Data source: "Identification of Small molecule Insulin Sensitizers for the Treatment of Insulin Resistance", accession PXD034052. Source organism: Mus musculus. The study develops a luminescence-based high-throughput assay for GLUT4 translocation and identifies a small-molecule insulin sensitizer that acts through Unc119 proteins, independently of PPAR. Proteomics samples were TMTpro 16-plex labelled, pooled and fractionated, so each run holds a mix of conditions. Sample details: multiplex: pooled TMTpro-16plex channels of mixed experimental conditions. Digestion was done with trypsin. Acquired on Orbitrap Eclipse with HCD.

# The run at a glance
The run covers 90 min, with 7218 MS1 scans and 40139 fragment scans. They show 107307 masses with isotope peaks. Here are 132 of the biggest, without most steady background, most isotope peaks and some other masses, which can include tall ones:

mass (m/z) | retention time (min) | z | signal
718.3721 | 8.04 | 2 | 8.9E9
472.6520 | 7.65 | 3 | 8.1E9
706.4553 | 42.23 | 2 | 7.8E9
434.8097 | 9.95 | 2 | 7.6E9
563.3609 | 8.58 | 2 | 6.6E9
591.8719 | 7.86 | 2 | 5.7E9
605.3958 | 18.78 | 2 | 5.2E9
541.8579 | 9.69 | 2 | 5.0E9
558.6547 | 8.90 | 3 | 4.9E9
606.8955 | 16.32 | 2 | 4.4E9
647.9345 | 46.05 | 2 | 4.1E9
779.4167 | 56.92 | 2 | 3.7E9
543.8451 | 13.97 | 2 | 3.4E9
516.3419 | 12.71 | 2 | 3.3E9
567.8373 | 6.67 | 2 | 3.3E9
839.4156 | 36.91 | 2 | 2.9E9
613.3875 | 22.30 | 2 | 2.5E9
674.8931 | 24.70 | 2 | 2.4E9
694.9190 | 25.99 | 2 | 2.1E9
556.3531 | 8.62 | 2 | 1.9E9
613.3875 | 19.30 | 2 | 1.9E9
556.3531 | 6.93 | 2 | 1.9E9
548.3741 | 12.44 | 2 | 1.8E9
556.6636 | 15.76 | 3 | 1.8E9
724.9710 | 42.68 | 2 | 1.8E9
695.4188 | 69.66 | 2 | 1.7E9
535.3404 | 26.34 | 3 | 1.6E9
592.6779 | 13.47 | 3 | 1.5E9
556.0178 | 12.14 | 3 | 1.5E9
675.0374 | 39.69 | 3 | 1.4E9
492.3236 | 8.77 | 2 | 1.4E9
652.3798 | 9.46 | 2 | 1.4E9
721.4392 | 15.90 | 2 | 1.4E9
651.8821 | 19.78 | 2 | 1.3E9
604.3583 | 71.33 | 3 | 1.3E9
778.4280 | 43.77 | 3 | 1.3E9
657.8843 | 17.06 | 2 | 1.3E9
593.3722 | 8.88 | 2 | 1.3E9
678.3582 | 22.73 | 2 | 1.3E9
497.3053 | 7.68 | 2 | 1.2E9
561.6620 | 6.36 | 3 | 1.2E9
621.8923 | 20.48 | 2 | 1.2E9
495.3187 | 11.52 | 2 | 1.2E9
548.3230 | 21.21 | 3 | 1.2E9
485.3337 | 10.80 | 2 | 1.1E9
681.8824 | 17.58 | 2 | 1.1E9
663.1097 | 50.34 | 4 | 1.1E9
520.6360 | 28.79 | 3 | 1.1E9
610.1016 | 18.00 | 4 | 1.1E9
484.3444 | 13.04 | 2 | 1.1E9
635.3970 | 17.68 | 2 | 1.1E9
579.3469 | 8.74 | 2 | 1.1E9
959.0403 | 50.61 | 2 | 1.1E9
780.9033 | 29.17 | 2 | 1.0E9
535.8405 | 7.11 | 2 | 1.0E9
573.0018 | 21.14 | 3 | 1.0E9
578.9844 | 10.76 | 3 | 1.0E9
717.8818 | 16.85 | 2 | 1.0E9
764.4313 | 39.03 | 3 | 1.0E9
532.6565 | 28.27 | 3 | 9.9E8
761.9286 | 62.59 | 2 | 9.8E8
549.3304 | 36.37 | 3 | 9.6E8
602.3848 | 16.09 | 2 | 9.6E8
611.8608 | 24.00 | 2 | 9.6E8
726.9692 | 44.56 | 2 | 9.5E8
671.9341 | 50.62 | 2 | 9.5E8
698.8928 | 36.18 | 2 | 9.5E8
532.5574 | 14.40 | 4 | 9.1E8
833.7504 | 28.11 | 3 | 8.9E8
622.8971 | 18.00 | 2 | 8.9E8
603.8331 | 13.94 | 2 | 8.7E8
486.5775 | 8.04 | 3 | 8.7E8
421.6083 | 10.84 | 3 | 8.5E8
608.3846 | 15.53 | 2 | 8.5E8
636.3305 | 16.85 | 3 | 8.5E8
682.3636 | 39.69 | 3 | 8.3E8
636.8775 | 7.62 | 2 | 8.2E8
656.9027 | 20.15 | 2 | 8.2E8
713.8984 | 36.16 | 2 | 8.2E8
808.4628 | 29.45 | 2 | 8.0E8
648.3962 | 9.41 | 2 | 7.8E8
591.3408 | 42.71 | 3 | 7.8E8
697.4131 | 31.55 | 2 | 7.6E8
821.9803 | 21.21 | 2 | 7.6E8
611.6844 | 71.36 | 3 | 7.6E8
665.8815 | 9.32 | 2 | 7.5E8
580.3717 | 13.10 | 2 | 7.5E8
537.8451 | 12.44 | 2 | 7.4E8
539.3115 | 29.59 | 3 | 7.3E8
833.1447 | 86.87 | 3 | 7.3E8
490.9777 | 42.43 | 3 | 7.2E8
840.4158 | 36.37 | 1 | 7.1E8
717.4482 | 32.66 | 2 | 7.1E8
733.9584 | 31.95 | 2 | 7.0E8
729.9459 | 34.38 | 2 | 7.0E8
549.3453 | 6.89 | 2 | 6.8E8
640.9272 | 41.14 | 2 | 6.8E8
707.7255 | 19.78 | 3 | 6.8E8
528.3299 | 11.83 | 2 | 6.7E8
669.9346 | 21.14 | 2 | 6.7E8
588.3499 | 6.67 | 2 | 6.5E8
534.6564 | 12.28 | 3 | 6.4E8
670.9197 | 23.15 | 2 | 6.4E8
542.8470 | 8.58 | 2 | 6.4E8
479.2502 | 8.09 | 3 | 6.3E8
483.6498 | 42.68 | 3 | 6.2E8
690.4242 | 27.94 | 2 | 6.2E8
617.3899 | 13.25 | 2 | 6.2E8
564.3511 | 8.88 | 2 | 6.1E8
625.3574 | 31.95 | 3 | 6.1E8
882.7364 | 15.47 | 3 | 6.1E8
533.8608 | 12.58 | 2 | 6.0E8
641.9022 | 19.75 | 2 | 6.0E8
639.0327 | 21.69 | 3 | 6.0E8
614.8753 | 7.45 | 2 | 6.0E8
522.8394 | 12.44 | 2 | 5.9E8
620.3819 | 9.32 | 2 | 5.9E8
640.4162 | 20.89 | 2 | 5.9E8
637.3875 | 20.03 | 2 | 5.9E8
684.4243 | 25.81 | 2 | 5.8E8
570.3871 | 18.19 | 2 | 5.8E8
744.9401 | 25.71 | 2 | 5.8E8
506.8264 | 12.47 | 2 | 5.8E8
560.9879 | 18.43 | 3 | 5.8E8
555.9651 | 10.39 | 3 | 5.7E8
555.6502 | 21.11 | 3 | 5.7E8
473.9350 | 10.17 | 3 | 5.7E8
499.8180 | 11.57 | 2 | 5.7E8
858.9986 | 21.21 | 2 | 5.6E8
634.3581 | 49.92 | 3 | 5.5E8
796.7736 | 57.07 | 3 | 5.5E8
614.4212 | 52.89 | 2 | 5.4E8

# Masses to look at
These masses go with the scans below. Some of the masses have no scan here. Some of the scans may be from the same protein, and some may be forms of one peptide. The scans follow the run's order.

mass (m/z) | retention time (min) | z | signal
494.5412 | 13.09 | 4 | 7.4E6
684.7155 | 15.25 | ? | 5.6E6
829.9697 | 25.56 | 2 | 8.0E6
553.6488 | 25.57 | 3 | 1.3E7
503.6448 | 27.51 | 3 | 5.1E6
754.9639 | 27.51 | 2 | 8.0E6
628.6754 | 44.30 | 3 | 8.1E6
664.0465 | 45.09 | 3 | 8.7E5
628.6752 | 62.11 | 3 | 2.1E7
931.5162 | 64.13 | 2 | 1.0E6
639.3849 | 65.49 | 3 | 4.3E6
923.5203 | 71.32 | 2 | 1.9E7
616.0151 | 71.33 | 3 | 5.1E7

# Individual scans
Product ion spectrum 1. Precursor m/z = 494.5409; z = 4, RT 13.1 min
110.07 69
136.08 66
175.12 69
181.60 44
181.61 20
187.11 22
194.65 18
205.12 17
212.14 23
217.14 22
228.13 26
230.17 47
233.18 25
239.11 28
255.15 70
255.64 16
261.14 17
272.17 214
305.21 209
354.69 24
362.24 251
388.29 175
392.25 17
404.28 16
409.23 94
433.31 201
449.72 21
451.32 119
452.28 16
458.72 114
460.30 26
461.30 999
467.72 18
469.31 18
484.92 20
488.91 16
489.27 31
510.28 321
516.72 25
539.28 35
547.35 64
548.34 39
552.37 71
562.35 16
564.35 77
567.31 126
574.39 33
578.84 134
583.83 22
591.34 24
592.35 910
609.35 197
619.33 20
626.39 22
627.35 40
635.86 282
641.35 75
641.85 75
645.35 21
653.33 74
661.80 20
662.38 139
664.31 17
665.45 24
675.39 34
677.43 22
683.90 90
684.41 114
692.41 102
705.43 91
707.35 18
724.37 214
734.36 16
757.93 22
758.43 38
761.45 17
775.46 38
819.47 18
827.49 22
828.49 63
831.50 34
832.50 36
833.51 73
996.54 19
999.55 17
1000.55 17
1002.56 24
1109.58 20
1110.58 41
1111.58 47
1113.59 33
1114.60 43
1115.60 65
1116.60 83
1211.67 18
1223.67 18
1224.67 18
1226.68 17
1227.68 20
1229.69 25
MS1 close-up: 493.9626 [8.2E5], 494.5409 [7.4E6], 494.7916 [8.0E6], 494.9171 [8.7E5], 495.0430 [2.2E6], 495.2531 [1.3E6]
Ranked matches:
1. (+304.21)-GVMINK(+304.21)DVTHPR (prob. 0.99)
Source protein: T-complex protein 1 subunit gamma (Cct3, P80318)
Annotated peaks:
imm(H): 110.07
y(1)+: 175.12
y(3)++: 205.12
internal IN: 228.13
internal TH: 239.11
y(2)-NH3+: 255.15
y(4)++: 255.64
y(2)+: 272.17
intact tag: 305.21
b(1)+: 362.24
y(3)+: 409.23
a(2)+: 433.31
b(2)+: 461.30
y(4)+: 510.28
internal NK(+304.21): 547.35
internal K(+304.21)D: 548.34
a(3)+: 564.35
y(7)++: 578.84
y(5)-H2O+: 591.34
b(3)+: 592.35
y(5)+: 609.35
b(6)++: 626.39
y(8)-NH3++: 627.35
y(8)++: 635.86
internal NK(+304.21)D: 662.38
b(7)-NH3++: 675.39
a(4)+: 677.43
b(7)++: 683.90
b(7)++ isotope: 684.41
y(9)++: 692.41
b(4)+: 705.43
y(6)-NH3+: 707.35
y(6)+: 724.37
y(10)++: 757.93
y(10)++ isotope: 758.43
internal NK(+304.21)DV: 761.45
internal INK(+304.21)D: 775.46
b(5)+: 819.47

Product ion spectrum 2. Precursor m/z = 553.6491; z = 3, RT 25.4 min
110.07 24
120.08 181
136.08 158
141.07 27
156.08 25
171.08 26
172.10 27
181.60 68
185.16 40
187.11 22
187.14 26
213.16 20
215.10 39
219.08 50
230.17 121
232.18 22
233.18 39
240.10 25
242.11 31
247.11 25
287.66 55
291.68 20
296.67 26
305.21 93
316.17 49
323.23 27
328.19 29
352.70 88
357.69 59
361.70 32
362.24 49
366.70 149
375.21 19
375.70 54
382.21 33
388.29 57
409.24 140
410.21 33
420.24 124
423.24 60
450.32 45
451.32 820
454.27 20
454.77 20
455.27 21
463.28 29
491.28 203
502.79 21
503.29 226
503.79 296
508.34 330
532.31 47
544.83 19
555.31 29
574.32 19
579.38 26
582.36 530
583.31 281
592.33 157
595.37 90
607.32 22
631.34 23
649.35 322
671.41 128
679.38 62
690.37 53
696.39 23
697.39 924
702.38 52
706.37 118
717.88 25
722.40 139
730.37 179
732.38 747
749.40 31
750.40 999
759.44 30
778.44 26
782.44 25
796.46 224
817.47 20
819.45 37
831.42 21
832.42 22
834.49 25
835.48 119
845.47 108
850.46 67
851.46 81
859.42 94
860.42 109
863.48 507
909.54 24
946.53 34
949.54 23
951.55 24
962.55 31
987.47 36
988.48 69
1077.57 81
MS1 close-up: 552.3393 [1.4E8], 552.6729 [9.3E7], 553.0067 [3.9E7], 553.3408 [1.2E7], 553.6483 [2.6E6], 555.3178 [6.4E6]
Ranked matches:
1. (+304.21)-GETGTLVDMK(+304.21) (prob. 0.99)
Source protein: T-complex protein 1 subunit gamma (Cct3, P80318)
Annotated peaks:
internal LV-CO: 185.16
internal VD-CO: 187.11
internal LV: 213.16
internal VD: 215.10
y(2)++: 291.68
intact tag: 305.21
internal LVD: 328.19
b(1)+: 362.24
y(1)+: 451.32
a(2)+: 463.28
b(2)+: 491.28
b(3)-H2O+: 574.32
y(2)+: 582.36
b(3)+: 592.33
b(4)-H2O+: 631.34
b(4)+: 649.35
y(3)-H2O+: 679.38
y(3)+: 697.39
a(5)+: 722.40
b(5)-H2O+: 732.38
b(5)+: 750.40
y(4)-H2O+: 778.44
y(4)+: 796.46
a(6)+: 835.48
b(6)-H2O+: 845.47
b(6)+: 863.48
y(5)+: 909.54
b(7)+: 962.55
b(8)+: 1077.57

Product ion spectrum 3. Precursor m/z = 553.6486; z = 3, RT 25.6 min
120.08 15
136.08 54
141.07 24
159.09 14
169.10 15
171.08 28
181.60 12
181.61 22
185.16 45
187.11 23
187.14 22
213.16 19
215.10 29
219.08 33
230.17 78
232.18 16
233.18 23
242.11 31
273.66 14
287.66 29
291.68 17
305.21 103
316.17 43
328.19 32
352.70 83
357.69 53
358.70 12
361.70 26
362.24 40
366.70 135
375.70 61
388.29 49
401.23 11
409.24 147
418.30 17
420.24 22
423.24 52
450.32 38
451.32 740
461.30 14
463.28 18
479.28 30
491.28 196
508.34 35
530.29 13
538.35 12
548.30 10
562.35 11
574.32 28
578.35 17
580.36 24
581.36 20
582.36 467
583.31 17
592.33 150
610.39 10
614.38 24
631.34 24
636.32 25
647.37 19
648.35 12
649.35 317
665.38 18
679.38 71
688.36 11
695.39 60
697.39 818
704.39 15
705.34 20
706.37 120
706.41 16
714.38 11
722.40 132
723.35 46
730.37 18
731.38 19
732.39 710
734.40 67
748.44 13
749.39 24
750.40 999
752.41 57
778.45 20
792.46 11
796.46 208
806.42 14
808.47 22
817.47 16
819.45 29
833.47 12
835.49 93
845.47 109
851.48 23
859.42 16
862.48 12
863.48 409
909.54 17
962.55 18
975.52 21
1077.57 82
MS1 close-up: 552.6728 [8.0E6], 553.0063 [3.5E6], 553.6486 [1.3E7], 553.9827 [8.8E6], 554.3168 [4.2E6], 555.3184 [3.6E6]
The same precursor as scan 2 and at about the same time. Recurring here: scan 2's b(7)+, b(8)+, y(1)+, y(2)+, y(2)++, y(3)+, y(4)+ and y(5)+.
Ranked matches:
1. (+304.21)-GETGTLVDMK(+304.21) (prob. 0.99)
Source protein: T-complex protein 1 subunit gamma (Cct3, P80318)
Annotated peaks:
internal LV-CO: 185.16
internal VD-CO: 187.11
internal LV: 213.16
internal VD: 215.10
y(2)++: 291.68
intact tag: 305.21
internal LVD: 328.19
b(1)+: 362.24
y(1)+: 451.32
a(2)+: 463.28
b(2)+: 491.28
b(3)-H2O+: 574.32
y(2)+: 582.36
b(3)+: 592.33
b(4)-H2O+: 631.34
b(4)+: 649.35
y(3)-H2O+: 679.38
y(3)+: 697.39
a(5)+: 722.40
b(5)-H2O+: 732.39
b(5)+: 750.40
y(4)-H2O+: 778.45
y(4)+: 796.46
a(6)+: 835.49
b(6)-H2O+: 845.47
b(6)+: 863.48
y(5)+: 909.54
b(7)+: 962.55
b(8)+: 1077.57

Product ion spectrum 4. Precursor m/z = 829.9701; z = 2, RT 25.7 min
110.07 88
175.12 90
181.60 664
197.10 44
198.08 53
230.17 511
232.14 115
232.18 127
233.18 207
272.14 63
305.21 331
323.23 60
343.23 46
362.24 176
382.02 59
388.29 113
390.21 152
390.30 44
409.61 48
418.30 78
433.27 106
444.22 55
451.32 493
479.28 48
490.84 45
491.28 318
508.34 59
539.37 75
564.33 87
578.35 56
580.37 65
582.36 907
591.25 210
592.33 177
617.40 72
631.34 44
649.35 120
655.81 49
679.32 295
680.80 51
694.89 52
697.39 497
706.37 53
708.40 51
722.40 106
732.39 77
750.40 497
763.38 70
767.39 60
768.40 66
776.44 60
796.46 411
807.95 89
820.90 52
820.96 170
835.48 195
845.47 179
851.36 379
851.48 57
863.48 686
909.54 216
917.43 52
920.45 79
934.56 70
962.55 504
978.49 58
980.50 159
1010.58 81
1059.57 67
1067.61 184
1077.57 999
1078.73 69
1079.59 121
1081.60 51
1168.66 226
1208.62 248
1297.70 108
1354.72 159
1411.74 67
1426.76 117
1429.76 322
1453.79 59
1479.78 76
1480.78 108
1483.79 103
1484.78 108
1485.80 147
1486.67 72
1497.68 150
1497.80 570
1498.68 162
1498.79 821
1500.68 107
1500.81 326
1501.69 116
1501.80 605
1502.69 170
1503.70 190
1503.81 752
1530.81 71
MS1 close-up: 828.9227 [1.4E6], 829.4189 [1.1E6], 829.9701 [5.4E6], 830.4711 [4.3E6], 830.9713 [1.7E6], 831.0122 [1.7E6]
The same neutral mass as scan 2, at another charge and at about the same time. Shared peaks include scan 2's b(6)+, b(7)+, b(8)+, y(1)+, y(2)+, y(3)+, y(4)+ and y(5)+.
Ranked matches:
1. (+304.21)-GETGTLVDMK(+304.21) (prob. 0.99)
Source protein: T-complex protein 1 subunit gamma (Cct3, P80318)
Annotated peaks:
intact tag: 305.21
b(1)+: 362.24
y(1)+: 451.32
b(2)+: 491.28
a(3)+: 564.33
y(2)+: 582.36
b(3)+: 592.33
b(4)-H2O+: 631.34
b(4)+: 649.35
y(3)+: 697.39
a(5)+: 722.40
b(5)-H2O+: 732.39
b(5)+: 750.40
y(4)+: 796.46
parent-H2O++: 820.96
a(6)+: 835.48
b(6)-H2O+: 845.47
b(6)+: 863.48
y(5)+: 909.54
a(7)+: 934.56
b(7)+: 962.55
y(6)+: 1010.58
b(8)-H2O+: 1059.57
y(7)+: 1067.61
b(8)+: 1077.57
y(8)+: 1168.66
b(9)+: 1208.62
y(9)+: 1297.70

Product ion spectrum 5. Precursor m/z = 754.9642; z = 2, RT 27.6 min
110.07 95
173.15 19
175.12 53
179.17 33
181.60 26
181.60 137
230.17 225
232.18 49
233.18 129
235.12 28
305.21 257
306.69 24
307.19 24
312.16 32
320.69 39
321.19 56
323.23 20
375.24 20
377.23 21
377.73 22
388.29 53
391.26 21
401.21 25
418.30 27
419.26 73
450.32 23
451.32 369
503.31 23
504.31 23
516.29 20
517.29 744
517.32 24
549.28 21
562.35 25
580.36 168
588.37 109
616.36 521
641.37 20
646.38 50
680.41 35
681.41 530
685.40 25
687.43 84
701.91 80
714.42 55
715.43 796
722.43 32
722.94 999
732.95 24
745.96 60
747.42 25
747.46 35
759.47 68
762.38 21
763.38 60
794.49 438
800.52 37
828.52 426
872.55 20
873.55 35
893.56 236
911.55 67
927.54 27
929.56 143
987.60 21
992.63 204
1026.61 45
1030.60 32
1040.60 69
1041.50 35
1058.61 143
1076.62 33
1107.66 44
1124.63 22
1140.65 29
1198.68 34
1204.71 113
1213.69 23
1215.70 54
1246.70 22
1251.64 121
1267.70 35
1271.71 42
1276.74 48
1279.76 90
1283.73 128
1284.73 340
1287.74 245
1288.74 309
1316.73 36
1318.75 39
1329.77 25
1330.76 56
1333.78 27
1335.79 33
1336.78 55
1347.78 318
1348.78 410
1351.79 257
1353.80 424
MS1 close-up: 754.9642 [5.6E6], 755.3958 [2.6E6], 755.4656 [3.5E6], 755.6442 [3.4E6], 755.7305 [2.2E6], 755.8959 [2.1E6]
Ranked matches:
1. (+304.21)-PDVVITEK(+304.21) (prob. 0.99)
Source protein: T-complex protein 1 subunit gamma (Cct3, P80318)
Annotated peaks:
intact tag: 305.21
y(1)+: 451.32
b(2)+: 517.29
y(2)-H2O+: 562.35
y(2)+: 580.36
a(3)+: 588.37
b(3)+: 616.36
y(3)+: 681.41
a(4)+: 687.43
b(4)+: 715.43
parent-H2O++: 745.96
y(4)+: 794.49
a(5)+: 800.52
b(5)+: 828.52
y(5)+: 893.56
b(6)-H2O+: 911.55
b(6)+: 929.56
y(6)+: 992.63
a(7)+: 1030.60
b(7)-H2O+: 1040.60
b(7)+: 1058.61
y(7)+: 1107.66

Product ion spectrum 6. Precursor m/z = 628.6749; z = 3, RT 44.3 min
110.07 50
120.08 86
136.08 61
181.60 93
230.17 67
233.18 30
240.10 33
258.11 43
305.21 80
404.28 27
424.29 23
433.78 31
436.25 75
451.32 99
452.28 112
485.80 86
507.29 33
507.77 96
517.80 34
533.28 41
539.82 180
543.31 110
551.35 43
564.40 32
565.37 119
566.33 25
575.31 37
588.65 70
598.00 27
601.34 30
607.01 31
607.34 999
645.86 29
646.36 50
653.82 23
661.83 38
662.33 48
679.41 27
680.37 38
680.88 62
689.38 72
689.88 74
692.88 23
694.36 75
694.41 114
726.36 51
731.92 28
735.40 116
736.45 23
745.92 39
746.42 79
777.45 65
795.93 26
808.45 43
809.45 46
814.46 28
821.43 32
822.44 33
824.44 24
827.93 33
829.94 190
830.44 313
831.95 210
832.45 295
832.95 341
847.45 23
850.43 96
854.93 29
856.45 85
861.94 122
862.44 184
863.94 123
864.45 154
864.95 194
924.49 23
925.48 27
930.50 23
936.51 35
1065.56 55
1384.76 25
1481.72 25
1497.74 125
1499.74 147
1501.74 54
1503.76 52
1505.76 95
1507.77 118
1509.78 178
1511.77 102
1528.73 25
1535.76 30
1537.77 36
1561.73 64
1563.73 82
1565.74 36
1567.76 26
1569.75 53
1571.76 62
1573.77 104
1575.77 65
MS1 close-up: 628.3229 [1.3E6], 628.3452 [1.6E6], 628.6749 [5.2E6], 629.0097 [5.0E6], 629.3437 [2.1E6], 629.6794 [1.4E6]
Ranked matches: no peptide assigned

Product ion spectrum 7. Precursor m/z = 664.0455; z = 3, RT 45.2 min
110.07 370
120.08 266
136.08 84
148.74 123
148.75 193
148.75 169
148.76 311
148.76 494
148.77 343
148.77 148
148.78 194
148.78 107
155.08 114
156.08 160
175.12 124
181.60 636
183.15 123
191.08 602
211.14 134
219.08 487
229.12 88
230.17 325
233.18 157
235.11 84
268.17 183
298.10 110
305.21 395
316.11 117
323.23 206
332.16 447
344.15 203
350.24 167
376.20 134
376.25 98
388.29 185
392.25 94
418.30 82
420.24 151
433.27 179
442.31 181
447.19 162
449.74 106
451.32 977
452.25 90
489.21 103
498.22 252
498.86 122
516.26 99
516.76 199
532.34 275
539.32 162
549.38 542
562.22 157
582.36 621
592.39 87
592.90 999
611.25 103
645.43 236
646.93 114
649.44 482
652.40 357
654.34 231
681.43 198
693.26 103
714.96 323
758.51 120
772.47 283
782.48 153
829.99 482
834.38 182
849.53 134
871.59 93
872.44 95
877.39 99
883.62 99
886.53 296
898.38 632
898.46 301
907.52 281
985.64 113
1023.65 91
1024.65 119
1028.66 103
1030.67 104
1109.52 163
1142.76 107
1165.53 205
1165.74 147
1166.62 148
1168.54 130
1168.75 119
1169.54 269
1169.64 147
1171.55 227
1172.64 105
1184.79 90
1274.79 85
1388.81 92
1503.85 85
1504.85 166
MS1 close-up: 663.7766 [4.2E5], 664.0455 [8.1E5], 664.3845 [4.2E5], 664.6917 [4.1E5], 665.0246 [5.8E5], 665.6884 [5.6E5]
Ranked matches:
1. M(+15.99)ALDDMISTLK(+304.21)K(+304.21) (prob. 0.99)
Source protein: T-complex protein 1 subunit gamma (Cct3, P80318)
Annotated peaks:
b(2)-CH4SO+: 155.08
a(2)+: 191.08
b(2)+: 219.08
b(3)-CH4SO+: 268.17
intact tag: 305.21
b(3)+: 332.16
internal LDD: 344.15
y(2)++: 442.31
b(4)+: 447.19
y(1)+: 451.32
b(5)-CH4SO+: 498.22
y(3)++: 498.86
y(4)++: 549.38
b(5)+: 562.22
y(5)++: 592.90
y(6)++: 649.44
b(6)+: 693.26
y(7)++: 714.96
y(8)++: 772.47
y(9)++: 829.99
y(2)+: 883.62
y(10)++: 886.53
y(5)+: 1184.79

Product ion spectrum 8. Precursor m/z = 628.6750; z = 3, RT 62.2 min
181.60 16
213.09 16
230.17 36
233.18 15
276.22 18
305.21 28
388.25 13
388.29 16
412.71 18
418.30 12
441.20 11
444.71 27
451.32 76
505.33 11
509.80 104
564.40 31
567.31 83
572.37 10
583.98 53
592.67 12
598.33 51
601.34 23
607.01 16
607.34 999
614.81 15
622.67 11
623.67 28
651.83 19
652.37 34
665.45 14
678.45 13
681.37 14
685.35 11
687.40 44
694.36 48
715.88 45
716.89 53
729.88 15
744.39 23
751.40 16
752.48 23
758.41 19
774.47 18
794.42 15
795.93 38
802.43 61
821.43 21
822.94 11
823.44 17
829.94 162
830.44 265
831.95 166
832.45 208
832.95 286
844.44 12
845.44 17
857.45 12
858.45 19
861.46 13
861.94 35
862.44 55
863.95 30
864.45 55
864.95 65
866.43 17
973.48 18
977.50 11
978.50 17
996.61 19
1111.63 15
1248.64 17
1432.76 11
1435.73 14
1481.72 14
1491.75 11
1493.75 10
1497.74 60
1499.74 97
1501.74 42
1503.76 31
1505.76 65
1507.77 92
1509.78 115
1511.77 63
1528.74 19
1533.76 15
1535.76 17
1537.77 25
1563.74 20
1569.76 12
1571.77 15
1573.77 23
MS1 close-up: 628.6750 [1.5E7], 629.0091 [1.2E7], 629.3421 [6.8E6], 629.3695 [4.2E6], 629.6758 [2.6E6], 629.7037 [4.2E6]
Ranked matches:
1. (+304.21)-M(+15.99)ALDDMISTLK(+304.21) with a sodium ion in place of a proton (+21.982 Da) (unlocalised) (prob. 0.40)
Source protein: T-complex protein 1 subunit gamma (Cct3, P80318), if the peptide is right
Annotated peaks:
intact tag: 305.21
y(1)+: 451.32
y(2)+: 564.40
y(7)++: 567.31
b(3)-CH4SO+: 572.37
parent-CH4SO+++: 607.34
parent-H2O+++: 622.67
y(3)+: 665.45
y(9)++: 681.37
b(4)-CH4SO+: 687.40
y(10)++: 716.89
b(4)+: 751.40
y(4)+: 752.48
y(6)+: 996.61
y(8)+: 1248.64
y(10)+: 1432.76

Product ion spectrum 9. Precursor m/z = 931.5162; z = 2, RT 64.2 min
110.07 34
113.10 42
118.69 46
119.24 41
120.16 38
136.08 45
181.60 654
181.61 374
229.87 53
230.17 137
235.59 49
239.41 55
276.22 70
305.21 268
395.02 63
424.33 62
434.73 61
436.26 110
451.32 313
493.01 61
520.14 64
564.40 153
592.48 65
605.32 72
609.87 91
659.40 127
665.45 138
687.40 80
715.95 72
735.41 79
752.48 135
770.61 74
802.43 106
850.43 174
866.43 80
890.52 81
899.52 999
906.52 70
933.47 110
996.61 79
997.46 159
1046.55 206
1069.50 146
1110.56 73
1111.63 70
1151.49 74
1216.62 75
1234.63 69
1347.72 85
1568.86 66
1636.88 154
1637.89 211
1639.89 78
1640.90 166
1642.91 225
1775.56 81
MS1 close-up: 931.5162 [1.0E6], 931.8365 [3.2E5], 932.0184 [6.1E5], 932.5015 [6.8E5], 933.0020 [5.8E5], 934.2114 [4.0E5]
Ranked matches:
1. (+304.21)-MALDDM(+15.99)ISTLK(+304.21) (prob. 0.55)
2. (+304.21)-M(+15.99)ALDDMISTLK(+304.21) (prob. 0.40)
Positional isomers that this scan does not fully resolve.
Source protein: T-complex protein 1 subunit gamma (Cct3, P80318)
Annotated peaks (best match):
intact tag: 305.21
b(1)+: 436.26
y(1)+: 451.32
y(2)+: 564.40
y(3)+: 665.45
b(4)+: 735.41
y(4)+: 752.48
b(5)+: 850.43
parent-CH4SO++: 899.52
b(6)-CH4SO+: 933.47
b(6)+: 997.46
b(7)-CH4SO+: 1046.55
b(7)+: 1110.56
b(9)-CH4SO+: 1234.63
b(10)-CH4SO+: 1347.72

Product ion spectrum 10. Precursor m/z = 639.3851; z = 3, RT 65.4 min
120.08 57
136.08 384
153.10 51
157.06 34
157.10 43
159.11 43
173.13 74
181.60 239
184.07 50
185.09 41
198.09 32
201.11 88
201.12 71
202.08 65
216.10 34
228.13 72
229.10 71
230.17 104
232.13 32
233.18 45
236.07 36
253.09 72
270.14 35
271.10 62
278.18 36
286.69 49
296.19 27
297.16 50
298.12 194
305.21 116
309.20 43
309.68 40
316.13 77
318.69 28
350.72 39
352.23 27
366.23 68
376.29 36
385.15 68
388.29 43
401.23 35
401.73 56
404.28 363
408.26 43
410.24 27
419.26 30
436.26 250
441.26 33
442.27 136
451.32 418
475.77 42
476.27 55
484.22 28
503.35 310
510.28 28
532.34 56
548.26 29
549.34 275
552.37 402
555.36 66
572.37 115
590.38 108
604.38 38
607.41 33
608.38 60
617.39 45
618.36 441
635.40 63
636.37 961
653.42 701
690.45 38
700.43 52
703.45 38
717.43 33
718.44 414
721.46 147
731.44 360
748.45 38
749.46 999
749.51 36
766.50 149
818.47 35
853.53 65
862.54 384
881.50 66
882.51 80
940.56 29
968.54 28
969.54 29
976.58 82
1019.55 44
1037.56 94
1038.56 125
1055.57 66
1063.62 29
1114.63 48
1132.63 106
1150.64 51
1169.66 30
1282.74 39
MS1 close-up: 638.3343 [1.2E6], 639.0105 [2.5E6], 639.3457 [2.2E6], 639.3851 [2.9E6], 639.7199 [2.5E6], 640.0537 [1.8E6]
Ranked matches:
1. (+304.21)-MLSIINSSITTK(+304.21) (prob. 0.99)
Source protein: T-complex protein 1 subunit gamma (Cct3, P80318)
Annotated peaks:
internal LS-CO: 173.13
internal NS-H2O: 184.07
internal LS: 201.12
internal NS: 202.08
internal IN: 228.13
intact tag: 305.21
a(1)+: 408.26
b(1)+: 436.26
y(1)+: 451.32
b(2)+: 549.34
y(2)+: 552.37
a(3)+: 608.38
b(3)-H2O+: 618.36
y(3)-H2O+: 635.40
b(3)+: 636.37
y(3)+: 653.42
a(4)+: 721.46
b(4)-H2O+: 731.44
b(4)+: 749.46
y(4)+: 766.50
y(5)+: 853.53
b(5)+: 862.54
y(6)+: 940.56
b(6)+: 976.58
b(7)+: 1063.62
b(8)-H2O+: 1132.63
b(8)+: 1150.64

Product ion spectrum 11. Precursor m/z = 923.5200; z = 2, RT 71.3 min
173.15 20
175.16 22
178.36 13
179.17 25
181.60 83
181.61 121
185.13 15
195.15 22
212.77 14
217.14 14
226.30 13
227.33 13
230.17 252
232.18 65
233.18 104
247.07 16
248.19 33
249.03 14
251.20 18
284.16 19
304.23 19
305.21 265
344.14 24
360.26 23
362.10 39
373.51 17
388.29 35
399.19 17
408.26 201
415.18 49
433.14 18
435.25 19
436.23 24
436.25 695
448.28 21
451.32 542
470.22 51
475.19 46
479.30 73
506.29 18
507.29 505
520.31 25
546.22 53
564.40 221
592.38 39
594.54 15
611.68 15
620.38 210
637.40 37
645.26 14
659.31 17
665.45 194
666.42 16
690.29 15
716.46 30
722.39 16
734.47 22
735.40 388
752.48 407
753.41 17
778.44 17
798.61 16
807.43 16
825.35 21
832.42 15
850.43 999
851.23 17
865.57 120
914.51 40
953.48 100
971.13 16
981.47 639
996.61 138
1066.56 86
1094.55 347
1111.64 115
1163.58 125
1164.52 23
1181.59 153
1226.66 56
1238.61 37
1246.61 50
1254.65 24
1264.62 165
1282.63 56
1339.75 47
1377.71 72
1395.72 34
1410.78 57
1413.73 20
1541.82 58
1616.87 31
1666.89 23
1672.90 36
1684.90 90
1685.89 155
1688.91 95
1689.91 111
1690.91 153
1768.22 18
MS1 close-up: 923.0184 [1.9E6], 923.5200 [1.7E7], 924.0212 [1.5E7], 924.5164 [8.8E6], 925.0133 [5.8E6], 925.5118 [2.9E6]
Ranked matches:
1. (+304.21)-MALDDMISTLK(+304.21) (prob. 0.99)
Source protein: T-complex protein 1 subunit gamma (Cct3, P80318)
Annotated peaks:
internal AL: 185.13
internal DM: 247.07
intact tag: 305.21
internal LDD: 344.14
internal DDM: 362.10
a(1)+: 408.26
internal ALDD: 415.18
b(1)+: 436.25
y(1)+: 451.32
internal LDDM: 475.19
a(2)+: 479.30
b(2)+: 507.29
y(2)+: 564.40
a(3)+: 592.38
b(3)+: 620.38
y(3)+: 665.45
y(4)-H2O+: 734.47
b(4)+: 735.40
y(4)+: 752.48
b(5)-H2O+: 832.42
b(5)+: 850.43
y(5)+: 865.57
parent-H2O++: 914.51
a(6)+: 953.48
b(6)+: 981.47
y(6)+: 996.61
a(7)+: 1066.56
b(7)+: 1094.55
y(7)+: 1111.64
b(8)-H2O+: 1163.58
b(8)+: 1181.59
y(8)+: 1226.66
a(9)+: 1254.65
b(9)-H2O+: 1264.62
b(9)+: 1282.63
y(9)+: 1339.75
b(10)-H2O+: 1377.71
b(10)+: 1395.72
y(10)+: 1410.78

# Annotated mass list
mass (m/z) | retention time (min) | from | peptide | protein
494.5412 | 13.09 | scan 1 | (+304.21)-GVMINK(+304.21)DVTHPR | Cct3
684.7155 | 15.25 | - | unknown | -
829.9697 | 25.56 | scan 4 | (+304.21)-GETGTLVDMK(+304.21) | Cct3
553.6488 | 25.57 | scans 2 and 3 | (+304.21)-GETGTLVDMK(+304.21) | Cct3
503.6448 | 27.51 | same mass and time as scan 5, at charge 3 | (+304.21)-PDVVITEK(+304.21) | Cct3
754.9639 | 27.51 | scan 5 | (+304.21)-PDVVITEK(+304.21) | Cct3
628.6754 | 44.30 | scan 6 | unknown | -
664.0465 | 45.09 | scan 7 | M(+15.99)ALDDMISTLK(+304.21)K(+304.21) | Cct3
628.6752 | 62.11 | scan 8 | (+304.21)-M(+15.99)ALDDMISTLK(+304.21) plus a sodium ion in place of a proton (+21.982 Da), site not determined (only a guess) | Cct3, if the peptide is right
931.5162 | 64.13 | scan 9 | (+304.21)-MALDDM(+15.99)ISTLK(+304.21) (site uncertain) | Cct3
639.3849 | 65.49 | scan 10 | (+304.21)-MLSIINSSITTK(+304.21) | Cct3
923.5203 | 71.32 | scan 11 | (+304.21)-MALDDMISTLK(+304.21) | Cct3
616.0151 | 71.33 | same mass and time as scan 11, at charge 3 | (+304.21)-MALDDMISTLK(+304.21) | Cct3

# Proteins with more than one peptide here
- Scans 1, 2, 3, 4, 5, 7, 9, 10 and 11: 6 peptides of T-complex protein 1 subunit gamma (Cct3, P80318). These scans cover residues 128-139, 152-163, 217-228, 287-294 and 482-491 of its 545 residues. Scan 8 may belong here too.